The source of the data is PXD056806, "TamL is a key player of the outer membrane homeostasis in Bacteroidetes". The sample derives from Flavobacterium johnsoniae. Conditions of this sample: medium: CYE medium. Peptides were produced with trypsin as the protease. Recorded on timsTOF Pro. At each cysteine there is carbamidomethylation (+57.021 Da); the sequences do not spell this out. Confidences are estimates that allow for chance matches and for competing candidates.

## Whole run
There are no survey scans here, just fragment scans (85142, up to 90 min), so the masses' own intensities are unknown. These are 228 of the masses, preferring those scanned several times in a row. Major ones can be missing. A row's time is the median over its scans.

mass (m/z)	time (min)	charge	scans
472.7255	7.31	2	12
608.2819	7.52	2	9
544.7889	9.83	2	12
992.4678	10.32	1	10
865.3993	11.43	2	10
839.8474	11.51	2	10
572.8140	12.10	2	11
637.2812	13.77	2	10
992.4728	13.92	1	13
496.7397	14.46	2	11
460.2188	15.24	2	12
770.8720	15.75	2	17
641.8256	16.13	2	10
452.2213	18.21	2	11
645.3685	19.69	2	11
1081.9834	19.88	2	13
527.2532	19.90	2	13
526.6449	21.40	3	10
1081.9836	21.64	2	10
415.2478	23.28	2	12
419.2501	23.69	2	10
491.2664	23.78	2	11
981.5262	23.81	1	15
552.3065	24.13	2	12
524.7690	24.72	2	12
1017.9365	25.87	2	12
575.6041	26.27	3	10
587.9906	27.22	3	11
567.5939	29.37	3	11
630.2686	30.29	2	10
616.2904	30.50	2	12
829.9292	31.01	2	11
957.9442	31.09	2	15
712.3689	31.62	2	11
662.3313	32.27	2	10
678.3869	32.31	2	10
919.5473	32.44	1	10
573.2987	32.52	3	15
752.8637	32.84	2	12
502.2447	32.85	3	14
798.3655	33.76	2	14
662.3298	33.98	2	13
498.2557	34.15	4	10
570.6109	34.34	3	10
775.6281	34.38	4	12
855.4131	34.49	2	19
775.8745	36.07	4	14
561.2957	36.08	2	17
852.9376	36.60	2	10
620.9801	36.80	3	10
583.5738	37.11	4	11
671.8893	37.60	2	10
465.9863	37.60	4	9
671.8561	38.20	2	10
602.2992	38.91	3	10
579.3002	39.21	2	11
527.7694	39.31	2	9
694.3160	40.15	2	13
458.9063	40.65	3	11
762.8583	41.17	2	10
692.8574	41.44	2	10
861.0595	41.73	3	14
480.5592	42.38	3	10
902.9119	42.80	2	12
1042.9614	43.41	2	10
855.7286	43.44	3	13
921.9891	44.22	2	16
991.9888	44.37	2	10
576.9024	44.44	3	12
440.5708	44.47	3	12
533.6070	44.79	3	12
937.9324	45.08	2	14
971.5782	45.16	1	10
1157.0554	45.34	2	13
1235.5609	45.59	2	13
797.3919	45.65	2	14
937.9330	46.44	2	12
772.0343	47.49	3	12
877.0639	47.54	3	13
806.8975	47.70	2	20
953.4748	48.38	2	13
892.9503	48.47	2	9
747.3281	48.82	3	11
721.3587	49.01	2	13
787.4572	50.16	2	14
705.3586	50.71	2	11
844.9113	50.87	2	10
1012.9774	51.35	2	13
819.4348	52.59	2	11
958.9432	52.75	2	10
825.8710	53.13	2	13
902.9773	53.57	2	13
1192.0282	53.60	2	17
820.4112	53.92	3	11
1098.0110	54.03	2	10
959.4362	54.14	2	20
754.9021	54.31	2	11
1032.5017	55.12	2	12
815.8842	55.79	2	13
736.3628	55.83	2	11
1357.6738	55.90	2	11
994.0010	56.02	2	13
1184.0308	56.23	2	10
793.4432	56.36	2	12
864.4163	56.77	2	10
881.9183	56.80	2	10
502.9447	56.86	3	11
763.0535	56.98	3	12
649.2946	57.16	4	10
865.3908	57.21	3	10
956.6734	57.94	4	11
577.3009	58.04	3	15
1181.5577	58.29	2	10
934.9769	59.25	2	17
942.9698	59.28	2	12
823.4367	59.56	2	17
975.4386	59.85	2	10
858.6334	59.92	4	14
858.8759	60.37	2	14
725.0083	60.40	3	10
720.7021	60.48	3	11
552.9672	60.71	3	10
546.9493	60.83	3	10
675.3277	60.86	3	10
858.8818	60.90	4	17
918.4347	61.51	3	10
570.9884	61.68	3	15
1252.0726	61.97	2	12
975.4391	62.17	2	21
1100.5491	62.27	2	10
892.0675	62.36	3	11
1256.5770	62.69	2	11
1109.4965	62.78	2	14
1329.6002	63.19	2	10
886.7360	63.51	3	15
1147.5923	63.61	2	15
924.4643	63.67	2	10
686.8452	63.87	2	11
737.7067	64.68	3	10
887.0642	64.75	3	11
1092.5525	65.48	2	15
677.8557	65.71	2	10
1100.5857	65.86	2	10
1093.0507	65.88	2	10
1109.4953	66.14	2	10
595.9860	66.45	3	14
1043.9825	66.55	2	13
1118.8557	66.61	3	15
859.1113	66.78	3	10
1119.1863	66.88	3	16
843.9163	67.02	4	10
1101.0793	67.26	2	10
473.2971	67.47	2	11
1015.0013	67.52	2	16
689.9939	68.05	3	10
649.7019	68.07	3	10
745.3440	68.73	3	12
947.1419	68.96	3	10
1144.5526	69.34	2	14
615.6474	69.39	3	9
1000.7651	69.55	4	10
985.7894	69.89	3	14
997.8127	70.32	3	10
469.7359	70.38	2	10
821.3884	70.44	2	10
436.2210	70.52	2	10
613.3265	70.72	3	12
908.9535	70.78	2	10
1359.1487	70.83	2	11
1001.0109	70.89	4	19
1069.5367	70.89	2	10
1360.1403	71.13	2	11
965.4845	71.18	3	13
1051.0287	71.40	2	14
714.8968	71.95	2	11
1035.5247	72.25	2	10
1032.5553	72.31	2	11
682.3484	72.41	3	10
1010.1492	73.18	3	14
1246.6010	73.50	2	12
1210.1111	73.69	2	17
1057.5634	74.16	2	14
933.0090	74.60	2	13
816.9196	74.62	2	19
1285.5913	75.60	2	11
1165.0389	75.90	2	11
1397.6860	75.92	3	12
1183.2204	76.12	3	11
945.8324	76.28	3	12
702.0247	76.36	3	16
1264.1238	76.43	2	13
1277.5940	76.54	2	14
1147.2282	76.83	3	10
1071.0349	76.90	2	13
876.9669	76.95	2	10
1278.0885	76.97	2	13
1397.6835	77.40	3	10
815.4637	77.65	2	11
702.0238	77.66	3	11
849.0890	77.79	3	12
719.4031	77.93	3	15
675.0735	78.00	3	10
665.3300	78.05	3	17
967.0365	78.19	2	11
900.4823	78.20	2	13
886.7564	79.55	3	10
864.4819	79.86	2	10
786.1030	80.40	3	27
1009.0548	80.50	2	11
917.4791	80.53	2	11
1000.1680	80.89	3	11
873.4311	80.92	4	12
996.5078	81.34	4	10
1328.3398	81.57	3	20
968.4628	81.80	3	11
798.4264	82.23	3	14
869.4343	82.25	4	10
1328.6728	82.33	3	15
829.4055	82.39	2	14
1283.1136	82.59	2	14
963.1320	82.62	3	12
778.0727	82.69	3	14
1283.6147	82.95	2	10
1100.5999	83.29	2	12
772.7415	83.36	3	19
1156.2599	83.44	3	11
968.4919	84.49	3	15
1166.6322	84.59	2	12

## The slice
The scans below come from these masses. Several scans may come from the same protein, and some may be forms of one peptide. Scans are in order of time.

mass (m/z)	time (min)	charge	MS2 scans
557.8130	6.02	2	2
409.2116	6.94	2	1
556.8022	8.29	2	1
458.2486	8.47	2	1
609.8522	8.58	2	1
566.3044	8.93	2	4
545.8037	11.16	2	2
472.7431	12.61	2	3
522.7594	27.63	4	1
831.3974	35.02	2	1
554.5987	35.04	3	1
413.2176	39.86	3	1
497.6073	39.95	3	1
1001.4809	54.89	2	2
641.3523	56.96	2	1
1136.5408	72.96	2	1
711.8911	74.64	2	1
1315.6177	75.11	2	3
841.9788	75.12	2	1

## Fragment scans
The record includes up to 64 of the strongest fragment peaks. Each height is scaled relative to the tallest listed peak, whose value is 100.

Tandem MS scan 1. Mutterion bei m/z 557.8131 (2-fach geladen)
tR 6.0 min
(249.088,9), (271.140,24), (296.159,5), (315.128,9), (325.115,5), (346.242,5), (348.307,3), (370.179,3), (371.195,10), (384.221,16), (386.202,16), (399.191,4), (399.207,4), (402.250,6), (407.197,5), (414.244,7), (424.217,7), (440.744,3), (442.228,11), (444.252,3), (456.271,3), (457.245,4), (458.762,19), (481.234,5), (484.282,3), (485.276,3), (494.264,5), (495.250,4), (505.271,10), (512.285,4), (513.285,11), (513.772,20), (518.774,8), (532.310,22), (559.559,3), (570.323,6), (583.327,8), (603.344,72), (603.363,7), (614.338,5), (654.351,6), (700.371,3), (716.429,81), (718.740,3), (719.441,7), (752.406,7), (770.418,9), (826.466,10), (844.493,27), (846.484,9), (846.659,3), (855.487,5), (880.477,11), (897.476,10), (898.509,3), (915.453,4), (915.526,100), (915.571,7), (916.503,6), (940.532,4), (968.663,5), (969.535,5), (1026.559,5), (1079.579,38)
Proposed peptide: AQAQLAADKAK
Estimated confidence: secure
Source protein: SprD (sprD, A1E5U4)
Peak annotations:
y3	346.242
y5	532.310
y6	603.344
y7	716.429
y8	844.493
y9	915.526
b3	271.140
b4	399.191
b5	512.285
b6	583.327
b7	654.351
b9	897.476
y4-NH3	444.252
y8-H2O	826.466
y9-NH3	898.509
y10-NH3	1026.559
y10-H2O++	513.285
b5-H2O	494.264
b5-NH3	495.250
int LAAD	371.195
int AQLA	384.221
int AADK	386.202

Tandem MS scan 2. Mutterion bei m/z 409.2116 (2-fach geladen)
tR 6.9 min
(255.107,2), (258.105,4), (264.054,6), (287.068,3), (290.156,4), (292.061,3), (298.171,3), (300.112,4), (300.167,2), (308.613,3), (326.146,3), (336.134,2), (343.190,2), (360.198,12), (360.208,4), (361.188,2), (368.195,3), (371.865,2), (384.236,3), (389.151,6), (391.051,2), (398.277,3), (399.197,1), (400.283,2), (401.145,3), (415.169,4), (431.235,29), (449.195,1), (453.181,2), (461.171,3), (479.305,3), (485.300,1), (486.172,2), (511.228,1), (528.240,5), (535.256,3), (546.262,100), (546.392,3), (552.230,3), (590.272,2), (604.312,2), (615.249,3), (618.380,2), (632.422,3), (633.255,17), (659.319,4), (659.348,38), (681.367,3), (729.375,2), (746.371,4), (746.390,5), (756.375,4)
Proposed peptide: ASIDAANR
Estimated confidence: secure
Source protein: SprD (sprD, A1E5U4)
Peak annotations:
y3	360.198
y4	431.235
y5	546.262
y6	659.348
y7	746.371
int DAA	258.105

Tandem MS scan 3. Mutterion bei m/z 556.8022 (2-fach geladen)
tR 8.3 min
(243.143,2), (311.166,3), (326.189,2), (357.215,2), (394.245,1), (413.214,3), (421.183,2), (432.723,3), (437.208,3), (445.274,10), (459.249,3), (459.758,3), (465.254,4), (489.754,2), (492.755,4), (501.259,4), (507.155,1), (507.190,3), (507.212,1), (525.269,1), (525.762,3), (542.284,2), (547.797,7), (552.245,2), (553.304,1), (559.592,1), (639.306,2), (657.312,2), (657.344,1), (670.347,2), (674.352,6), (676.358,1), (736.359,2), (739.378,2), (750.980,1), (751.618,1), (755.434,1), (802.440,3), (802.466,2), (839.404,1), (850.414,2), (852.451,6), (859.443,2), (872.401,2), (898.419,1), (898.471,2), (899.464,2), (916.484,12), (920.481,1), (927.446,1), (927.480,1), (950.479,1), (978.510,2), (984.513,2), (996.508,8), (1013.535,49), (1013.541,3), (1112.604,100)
Proposed peptide: VPNKNDALNK
Estimated confidence: probable
Source protein: SprD (sprD, A1E5U4)
Peak annotations:
y4	445.274
y6	674.352
y7	802.440
y8	916.484
y9	1013.535
b3	311.166
b5	553.304
b7	739.378
b8	852.451
y2-H2O	243.143
y3-NH3	357.215
y5-H2O	542.284
y6-NH3	657.312
y8-H2O	898.471
y8-NH3	899.464
y9-NH3	996.508
p-H2O++	547.797
p	1112.604

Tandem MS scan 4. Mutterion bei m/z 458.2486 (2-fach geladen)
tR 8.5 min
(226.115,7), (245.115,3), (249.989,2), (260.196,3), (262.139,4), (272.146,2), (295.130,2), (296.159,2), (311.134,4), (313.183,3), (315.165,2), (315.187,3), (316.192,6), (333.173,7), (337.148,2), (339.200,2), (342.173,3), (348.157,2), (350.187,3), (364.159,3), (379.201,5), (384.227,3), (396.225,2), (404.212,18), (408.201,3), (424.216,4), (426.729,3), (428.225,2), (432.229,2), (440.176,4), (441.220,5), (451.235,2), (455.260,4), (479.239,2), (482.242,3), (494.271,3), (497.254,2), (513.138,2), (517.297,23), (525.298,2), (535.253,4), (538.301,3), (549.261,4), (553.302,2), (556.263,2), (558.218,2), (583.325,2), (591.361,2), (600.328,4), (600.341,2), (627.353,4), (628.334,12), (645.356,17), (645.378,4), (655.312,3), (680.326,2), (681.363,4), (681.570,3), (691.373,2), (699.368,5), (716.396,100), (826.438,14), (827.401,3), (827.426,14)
Compared with scan 1, this peptide measures about 199.13 Da lighter. Shared peaks include scan 1's b6. Shifted by that mass: that scan's y5 to 333.173 (y3 here), y6 to 404.212 (y4 here), y7 to 517.297 (y5 here), y8 to 645.356 (y6 here), y9 to 716.396 (y7 here).
Proposed peptide: AQAQLAADK
Estimated confidence: secure
Source protein: SprD (sprD, A1E5U4)
Peak annotations:
y2	262.139
y3	333.173
y4	404.212
y5	517.297
y6	645.356
y7	716.396
b6	583.325
y2-NH3	245.115
y3-H2O	315.165
y6-NH3	628.334
y7-NH3	699.368
y7-NH3++	350.187
y8-H2O	826.438
y8-NH3	827.426
b5-H2O	494.271

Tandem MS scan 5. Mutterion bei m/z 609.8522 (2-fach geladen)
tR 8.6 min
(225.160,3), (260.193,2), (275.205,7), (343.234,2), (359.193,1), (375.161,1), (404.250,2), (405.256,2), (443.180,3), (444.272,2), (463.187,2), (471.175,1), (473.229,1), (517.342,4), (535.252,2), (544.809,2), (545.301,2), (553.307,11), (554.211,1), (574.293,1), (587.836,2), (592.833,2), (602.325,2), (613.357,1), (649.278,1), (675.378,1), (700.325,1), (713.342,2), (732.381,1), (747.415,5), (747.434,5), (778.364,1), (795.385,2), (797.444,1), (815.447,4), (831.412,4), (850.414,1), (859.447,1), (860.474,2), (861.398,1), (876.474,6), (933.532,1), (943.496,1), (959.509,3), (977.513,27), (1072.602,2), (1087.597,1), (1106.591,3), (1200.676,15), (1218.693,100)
Proposed peptide: IKTETEIEKK
Estimated confidence: secure
Source protein: SprD (sprD, A1E5U4)
Peak annotations:
y2	275.205
y3	404.250
y4	517.342
y6	747.434
y7	876.474
y8	977.513
y9++	553.307
b3	343.234
b7	815.447
b9	1072.602
y7-NH3	859.447
y8-H2O	959.509
y9-H2O	1087.597
b2-NH3	225.160
b7-H2O	797.444
p	1218.693
int KTE	359.193

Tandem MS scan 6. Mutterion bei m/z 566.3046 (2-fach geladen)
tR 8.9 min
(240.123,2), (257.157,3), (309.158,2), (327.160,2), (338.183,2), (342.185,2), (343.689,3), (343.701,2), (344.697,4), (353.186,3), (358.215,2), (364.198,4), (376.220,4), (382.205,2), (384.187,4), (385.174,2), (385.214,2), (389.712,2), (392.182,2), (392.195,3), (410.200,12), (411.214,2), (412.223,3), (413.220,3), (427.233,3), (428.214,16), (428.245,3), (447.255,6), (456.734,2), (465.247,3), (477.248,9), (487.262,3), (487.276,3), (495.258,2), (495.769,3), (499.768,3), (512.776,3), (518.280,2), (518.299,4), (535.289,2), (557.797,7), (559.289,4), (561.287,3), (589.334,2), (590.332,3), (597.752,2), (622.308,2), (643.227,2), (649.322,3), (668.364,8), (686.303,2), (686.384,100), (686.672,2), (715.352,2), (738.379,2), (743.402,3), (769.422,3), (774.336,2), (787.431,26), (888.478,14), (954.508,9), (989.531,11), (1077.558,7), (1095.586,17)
Proposed peptide: AATTTPAAATQK
Estimated confidence: secure
Source protein: SprD (sprD, A1E5U4)
Peak annotations:
y3	376.220
y4	447.255
y5	518.299
y6	589.334
y7	686.384
y7++	343.701
y8	787.431
y9	888.478
y10	989.531
y10++	495.258
y3-H2O	358.215
y7-H2O	668.364
y8-H2O	769.422
y8-H2O++	385.214
b5-H2O	428.214
b9-H2O	738.379
p-NH3++	557.797
int PAAAT	412.223

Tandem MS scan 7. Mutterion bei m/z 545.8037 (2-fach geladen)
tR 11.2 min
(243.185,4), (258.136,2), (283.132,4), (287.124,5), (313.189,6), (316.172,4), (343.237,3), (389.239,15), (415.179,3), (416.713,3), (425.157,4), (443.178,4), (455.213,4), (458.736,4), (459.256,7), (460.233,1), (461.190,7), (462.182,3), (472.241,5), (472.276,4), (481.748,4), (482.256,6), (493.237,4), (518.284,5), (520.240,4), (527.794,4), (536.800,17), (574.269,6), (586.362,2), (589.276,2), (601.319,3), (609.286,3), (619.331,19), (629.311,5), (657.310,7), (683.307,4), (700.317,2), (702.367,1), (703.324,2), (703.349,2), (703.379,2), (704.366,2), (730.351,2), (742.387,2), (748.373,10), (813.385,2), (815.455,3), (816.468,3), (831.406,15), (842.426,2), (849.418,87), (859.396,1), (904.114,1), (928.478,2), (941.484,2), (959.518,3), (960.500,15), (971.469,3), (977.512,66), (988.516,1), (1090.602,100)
Against scan 5, the neutral mass is about 128.10 Da lighter. Recurring here: scan 5's b3 and b7. Shifted by that mass: that scan's y4 to 389.239 (y3 here), y6 to 619.331 (y5 here), y7 to 748.373 (y6 here), y8 to 849.418 (y7 here).
Proposed peptide: IKTETEIEK
Estimated confidence: secure
Source protein: SprD (sprD, A1E5U4)
Peak annotations:
y3	389.239
y4	518.284
y5	619.331
y6	748.373
y7	849.418
y8	977.512
b3	343.237
b4	472.276
b6	702.367
b7	815.455
y5-H2O	601.319
y6-H2O	730.351
y7-H2O	831.406
y8-H2O	959.518
y8-NH3	960.500
p-H2O++	536.800
p	1090.602
int TETE	461.190

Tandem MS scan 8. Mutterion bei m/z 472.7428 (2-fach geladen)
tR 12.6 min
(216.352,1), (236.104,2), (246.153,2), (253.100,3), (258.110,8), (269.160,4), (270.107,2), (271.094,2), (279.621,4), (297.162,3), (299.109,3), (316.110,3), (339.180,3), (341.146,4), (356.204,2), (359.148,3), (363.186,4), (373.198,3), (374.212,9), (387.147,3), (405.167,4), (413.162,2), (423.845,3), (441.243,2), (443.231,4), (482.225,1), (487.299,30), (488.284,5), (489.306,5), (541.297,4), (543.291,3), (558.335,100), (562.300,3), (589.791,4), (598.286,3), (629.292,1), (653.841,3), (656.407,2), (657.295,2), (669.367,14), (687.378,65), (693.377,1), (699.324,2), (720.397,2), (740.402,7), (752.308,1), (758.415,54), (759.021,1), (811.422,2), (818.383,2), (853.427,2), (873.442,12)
Proposed peptide: ADAEALQAR
Estimated confidence: secure
Source protein: SprD (sprD, A1E5U4)
Peak annotations:
y2	246.153
y3	374.212
y4	487.299
y5	558.335
y6	687.378
y7	758.415
y8	873.442
b3	258.110
b4	387.147
b7	699.324
y3-H2O	356.204
y6-H2O	669.367
y7-H2O	740.402

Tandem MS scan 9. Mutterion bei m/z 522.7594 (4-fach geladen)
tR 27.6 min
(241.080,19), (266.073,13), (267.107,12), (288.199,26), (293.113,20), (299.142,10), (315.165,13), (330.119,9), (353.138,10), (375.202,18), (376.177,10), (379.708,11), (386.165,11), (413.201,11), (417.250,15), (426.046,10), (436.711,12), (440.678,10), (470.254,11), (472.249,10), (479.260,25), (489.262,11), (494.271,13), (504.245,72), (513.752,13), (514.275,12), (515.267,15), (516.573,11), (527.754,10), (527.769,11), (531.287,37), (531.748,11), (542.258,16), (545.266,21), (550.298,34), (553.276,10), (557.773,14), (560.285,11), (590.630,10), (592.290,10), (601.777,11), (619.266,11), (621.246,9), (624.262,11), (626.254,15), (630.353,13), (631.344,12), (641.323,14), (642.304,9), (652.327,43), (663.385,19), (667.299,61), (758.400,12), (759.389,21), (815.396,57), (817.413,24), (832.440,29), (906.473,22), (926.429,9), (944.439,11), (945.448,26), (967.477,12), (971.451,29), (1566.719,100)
Proposed peptide: KGTKPEEDVSEEEVNEIR
Estimated confidence: probable
Source protein: DinB-like domain-containing protein (Fjoh_0739, A5FM01)
Peak annotations:
y2	288.199
y3	417.250
y4	531.287
y5	630.353
y6	759.389
y17-H2O++	971.451
b9-NH3	967.477
b10-NH3++	527.754

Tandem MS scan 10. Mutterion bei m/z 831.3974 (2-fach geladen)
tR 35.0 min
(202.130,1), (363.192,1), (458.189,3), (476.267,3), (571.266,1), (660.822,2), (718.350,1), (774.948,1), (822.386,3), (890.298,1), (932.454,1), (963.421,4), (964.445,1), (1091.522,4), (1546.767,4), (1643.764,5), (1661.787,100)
Proposed peptide: DLNDLKEENDLSEK
Estimated confidence: probable
Source protein: SprD (sprD, A1E5U4)
Peak annotations:
y3	363.192
y4	476.267
y8	963.421
y9	1091.522
y13	1546.767
b4	458.189
b5	571.266
p-H2O++	822.386
p	1661.787

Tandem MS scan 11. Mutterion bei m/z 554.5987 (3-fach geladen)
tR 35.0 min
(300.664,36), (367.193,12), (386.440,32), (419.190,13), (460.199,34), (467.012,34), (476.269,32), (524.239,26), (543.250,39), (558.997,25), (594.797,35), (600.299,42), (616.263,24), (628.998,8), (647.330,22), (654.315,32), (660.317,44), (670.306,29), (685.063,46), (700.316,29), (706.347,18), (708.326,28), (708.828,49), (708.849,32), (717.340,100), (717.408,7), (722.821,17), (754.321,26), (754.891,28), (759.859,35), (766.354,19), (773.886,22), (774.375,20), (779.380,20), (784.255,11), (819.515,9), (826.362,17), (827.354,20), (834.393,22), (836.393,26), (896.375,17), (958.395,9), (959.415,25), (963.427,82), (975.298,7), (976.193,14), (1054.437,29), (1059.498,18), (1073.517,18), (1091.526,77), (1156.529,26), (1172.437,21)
The same neutral mass as scan 10, at another charge and at about the same time. Shared peaks include scan 10's y4, y8 and y9.
Proposed peptide: DLNDLKEENDLSEK
Estimated confidence: secure
Source protein: SprD (sprD, A1E5U4)
Peak annotations:
y4	476.269
y7	834.393
y8	963.427
y9	1091.526
y11++	660.317
y12++	717.340
y13++	773.886
y9-H2O	1073.517
y12-H2O++	708.326
y12-NH3++	708.828

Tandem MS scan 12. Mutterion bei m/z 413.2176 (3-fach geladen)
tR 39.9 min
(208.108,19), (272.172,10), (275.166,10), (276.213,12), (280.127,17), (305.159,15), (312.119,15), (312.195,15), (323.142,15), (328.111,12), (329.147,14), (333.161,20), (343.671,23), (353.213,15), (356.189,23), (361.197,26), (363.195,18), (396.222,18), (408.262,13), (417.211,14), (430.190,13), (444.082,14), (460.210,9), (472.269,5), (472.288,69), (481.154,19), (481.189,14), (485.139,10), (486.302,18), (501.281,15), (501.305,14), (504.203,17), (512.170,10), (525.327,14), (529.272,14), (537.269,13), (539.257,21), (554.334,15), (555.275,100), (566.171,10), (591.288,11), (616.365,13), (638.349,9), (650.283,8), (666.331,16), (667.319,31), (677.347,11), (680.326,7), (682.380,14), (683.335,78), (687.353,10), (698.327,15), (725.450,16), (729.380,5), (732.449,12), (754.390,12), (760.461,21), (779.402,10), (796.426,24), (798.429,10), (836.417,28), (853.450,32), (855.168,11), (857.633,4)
Proposed peptide: IDGVGIQGHWR
Estimated confidence: secure
Source protein: Beta-xylanase (SAMN05444388_12214, A0A1M5W1K5)
Peak annotations:
y2	361.197
y4	555.275
y5	683.335
y6	796.426
y7	853.450
y4-H2O	537.269
y6-NH3	779.402
y7-NH3	836.417
int DGVG	329.147
int GIQG	356.189

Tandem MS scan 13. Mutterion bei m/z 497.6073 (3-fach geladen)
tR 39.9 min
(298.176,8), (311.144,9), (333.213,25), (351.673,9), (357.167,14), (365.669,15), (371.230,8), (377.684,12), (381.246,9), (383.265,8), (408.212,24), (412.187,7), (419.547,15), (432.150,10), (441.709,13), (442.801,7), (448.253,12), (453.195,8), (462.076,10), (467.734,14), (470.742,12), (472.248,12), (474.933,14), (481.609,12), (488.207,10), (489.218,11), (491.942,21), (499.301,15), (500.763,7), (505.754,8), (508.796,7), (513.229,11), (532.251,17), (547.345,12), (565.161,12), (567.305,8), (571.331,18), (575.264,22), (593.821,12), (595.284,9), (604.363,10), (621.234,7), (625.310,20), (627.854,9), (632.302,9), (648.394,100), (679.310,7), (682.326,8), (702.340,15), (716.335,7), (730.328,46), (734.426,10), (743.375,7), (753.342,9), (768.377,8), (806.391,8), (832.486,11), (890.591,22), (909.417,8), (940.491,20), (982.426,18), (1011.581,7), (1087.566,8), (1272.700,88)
Proposed peptide: AFMKDHITTIVSK
Estimated confidence: secure
Source protein: Beta-xylanase (SAMN05444388_12214, A0A1M5W1K5)
Peak annotations:
y3	333.213
y5	547.345
y6	648.394
y7++	381.246
y10++	571.331
y11	1272.700
b6	730.328
b6++	365.669
y11-H2O++	627.854
b5-H2O	575.264
a6	702.340

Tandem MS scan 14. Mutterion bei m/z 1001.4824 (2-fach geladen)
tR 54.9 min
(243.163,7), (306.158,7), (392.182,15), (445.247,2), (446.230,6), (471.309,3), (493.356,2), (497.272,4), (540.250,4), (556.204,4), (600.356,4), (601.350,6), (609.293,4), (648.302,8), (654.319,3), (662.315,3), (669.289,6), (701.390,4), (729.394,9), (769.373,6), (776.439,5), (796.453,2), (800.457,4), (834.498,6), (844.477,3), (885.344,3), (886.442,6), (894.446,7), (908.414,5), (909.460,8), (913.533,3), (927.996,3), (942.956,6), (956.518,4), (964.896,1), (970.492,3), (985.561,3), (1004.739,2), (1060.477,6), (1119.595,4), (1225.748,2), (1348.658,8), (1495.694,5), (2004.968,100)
Proposed peptide: VDLYYNDYNIEEPAKR
Estimated confidence: probable
Source protein: Beta-xylanase (SAMN05444388_12214, A0A1M5W1K5)
Peak annotations:
y4	471.309
y5	600.356
y6	729.394
y8	956.518
y9	1119.595
y11	1348.658
y14++	894.446
b5	654.319
y10-NH3++	609.293
y15-H2O++	942.956

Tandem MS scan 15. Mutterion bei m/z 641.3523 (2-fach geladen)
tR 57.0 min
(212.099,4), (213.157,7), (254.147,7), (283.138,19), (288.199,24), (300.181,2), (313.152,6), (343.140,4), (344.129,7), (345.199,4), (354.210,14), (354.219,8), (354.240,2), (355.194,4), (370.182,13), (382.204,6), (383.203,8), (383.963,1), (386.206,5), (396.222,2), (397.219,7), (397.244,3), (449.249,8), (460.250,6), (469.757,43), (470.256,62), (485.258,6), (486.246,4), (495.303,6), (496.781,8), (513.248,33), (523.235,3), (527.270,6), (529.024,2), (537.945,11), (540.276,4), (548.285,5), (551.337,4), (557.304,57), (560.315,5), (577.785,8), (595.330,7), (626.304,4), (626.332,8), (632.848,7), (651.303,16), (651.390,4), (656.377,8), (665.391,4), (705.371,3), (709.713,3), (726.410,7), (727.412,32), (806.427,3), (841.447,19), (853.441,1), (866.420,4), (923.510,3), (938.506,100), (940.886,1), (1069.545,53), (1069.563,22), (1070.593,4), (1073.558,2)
Proposed peptide: VIMPNAVPGDIR
Estimated confidence: secure
Source protein: SusC-like TonB-dependent receptor (Fjoh_2020, A5FIC3)
Peak annotations:
y2	288.199
y4	460.250
y5	557.304
y6	656.377
y7	727.412
y8	841.447
y9	938.506
y9++	469.757
y10	1069.545
b2	213.157
b6	626.332
y3-NH3	386.206
y5-NH3	540.276
p-NH3++	632.848
int PNA	283.138
int MPN	343.140

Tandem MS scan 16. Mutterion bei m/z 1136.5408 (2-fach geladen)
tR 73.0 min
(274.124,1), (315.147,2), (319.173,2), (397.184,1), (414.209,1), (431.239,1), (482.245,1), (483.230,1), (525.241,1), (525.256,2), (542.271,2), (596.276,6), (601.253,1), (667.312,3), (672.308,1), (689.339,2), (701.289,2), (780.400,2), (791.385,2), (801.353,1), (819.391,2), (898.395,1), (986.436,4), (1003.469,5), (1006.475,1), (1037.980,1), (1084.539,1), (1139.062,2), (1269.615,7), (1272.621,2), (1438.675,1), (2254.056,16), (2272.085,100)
Proposed peptide: QWVQFENAPQTYLANYSGR
Estimated confidence: secure
Source protein: SprD (sprD, A1E5U4)
Peak annotations:
y3	319.173
y5	596.276
y6	667.312
y7	780.400
y11	1269.615
b2	315.147
b3	414.209
b4	542.271
b5	689.339
b8	1003.469
b3-NH3	397.184
b4-NH3	525.241
b5-NH3	672.308
b6-NH3	801.353
b8-NH3	986.436
p	2272.085

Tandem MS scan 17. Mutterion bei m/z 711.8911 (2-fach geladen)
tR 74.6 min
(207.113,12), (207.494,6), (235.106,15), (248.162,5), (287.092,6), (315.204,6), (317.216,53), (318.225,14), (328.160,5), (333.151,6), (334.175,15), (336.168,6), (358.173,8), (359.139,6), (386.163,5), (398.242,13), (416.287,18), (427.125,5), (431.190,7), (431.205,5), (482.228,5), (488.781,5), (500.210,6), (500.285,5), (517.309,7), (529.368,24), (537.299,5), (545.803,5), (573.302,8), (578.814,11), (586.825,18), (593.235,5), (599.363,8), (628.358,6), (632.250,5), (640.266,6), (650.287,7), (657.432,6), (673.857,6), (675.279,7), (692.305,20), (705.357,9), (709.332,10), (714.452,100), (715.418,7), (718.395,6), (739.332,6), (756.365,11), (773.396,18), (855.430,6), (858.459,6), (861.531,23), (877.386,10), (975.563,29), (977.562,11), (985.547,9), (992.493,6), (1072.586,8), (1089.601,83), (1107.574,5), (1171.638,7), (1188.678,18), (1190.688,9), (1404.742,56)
Proposed peptide: SFVNNFGQIVLGK
Estimated confidence: secure
Source protein: SusC-like TonB-dependent receptor (Fjoh_2020, A5FIC3)
Peak annotations:
y3	317.216
y4	416.287
y5	529.368
y6	657.432
y7	714.452
y8	861.531
y9	975.563
y10	1089.601
y11	1188.678
b2	235.106
b3	334.175
b6	709.332
y10-NH3	1072.586
y11-NH3	1171.638
b4-NH3	431.190
b6-NH3	692.305
b8-NH3	877.386
a2	207.113
int VNN	328.160
int GQIV	398.242

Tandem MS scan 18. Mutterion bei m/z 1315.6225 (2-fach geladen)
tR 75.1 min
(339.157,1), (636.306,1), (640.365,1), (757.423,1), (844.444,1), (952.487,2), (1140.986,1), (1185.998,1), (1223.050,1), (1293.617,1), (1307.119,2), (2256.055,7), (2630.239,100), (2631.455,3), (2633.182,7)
Proposed peptide: VSSTPLTASDFDFGEDQSNMQIIK
Estimated confidence: uncertain
Source protein: SprD (sprD, A1E5U4), if the peptide is right
Peak annotations:
y20	2256.055
b8	757.423
b9	844.444
p-NH3++	1307.119
p	2630.239

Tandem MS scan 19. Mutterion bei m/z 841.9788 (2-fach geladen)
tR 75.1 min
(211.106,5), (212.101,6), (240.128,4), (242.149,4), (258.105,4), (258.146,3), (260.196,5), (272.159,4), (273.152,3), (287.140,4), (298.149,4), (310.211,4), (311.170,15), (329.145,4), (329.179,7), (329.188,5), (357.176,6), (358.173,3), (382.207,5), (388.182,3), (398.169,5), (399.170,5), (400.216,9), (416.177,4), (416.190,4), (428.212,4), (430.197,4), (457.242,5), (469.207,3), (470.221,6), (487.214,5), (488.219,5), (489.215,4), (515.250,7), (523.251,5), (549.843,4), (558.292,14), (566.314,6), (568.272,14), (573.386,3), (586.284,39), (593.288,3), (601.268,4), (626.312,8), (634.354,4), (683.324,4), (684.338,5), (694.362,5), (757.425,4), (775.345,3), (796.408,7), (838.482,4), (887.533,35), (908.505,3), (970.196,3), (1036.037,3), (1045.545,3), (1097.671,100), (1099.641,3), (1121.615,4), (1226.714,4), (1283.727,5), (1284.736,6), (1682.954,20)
Proposed peptide: VASAAGEPIPFANVVIK
Estimated confidence: secure
Source protein: SusC-like TonB-dependent receptor (Fjoh_2020, A5FIC3)
Peak annotations:
y2	260.196
y8	887.533
y10	1097.671
y11	1226.714
y12	1283.727
b3	258.146
b4	329.179
b5	400.216
b6	457.242
b7	586.284
b8	683.324
b9	796.408
b4-H2O	311.170
b5-H2O	382.207
b7-H2O	568.272
int AGE	258.105
int AAGE	329.145
y12 M+1	1284.736

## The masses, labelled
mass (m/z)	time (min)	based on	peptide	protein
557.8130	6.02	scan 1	AQAQLAADKAK	sprD
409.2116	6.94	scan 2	ASIDAANR	sprD
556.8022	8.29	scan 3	VPNKNDALNK	sprD
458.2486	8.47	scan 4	AQAQLAADK	sprD
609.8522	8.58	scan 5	IKTETEIEKK	sprD
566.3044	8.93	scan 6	AATTTPAAATQK	sprD
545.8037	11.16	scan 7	IKTETEIEK	sprD
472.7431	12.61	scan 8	ADAEALQAR	sprD
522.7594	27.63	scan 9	KGTKPEEDVSEEEVNEIR	DinB-like domain-containing protein (A5FM01)
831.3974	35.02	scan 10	DLNDLKEENDLSEK	sprD
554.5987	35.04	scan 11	DLNDLKEENDLSEK	sprD
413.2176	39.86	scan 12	IDGVGIQGHWR	Beta-xylanase (A0A1M5W1K5)
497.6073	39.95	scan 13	AFMKDHITTIVSK	Beta-xylanase (A0A1M5W1K5)
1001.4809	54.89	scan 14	VDLYYNDYNIEEPAKR	Beta-xylanase (A0A1M5W1K5)
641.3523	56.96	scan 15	VIMPNAVPGDIR	SusC-like TonB-dependent receptor (A5FIC3)
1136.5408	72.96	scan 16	QWVQFENAPQTYLANYSGR	sprD
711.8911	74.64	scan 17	SFVNNFGQIVLGK	SusC-like TonB-dependent receptor (A5FIC3)
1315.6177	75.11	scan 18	VSSTPLTASDFDFGEDQSNMQIIK (uncertain)	sprD, if the peptide is right
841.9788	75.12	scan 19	VASAAGEPIPFANVVIK	SusC-like TonB-dependent receptor (A5FIC3)

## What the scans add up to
- Scans 1, 2, 3, 4, 5, 6, 7, 8, 10, 11 and 16: 10 peptides of SprD (sprD, A1E5U4). These scans cover residues 67-85, 423-433, 461-472, 690-697, 1050-1058, 1338-1351, 1402-1411 and 1441-1450 of its 1588 residues. Scan 18 may belong here too.
- Scans 12, 13 and 14: 3 peptides of Beta-xylanase (SAMN05444388_12214, A0A1M5W1K5). These scans cover residues 128-140, 189-204 and 221-231 of its 369 residues.
- Scans 15, 17 and 19: 3 peptides of SusC-like TonB-dependent receptor (Fjoh_2020, A5FIC3). These scans cover residues 38-54, 633-645 and 806-817 of its 1005 residues.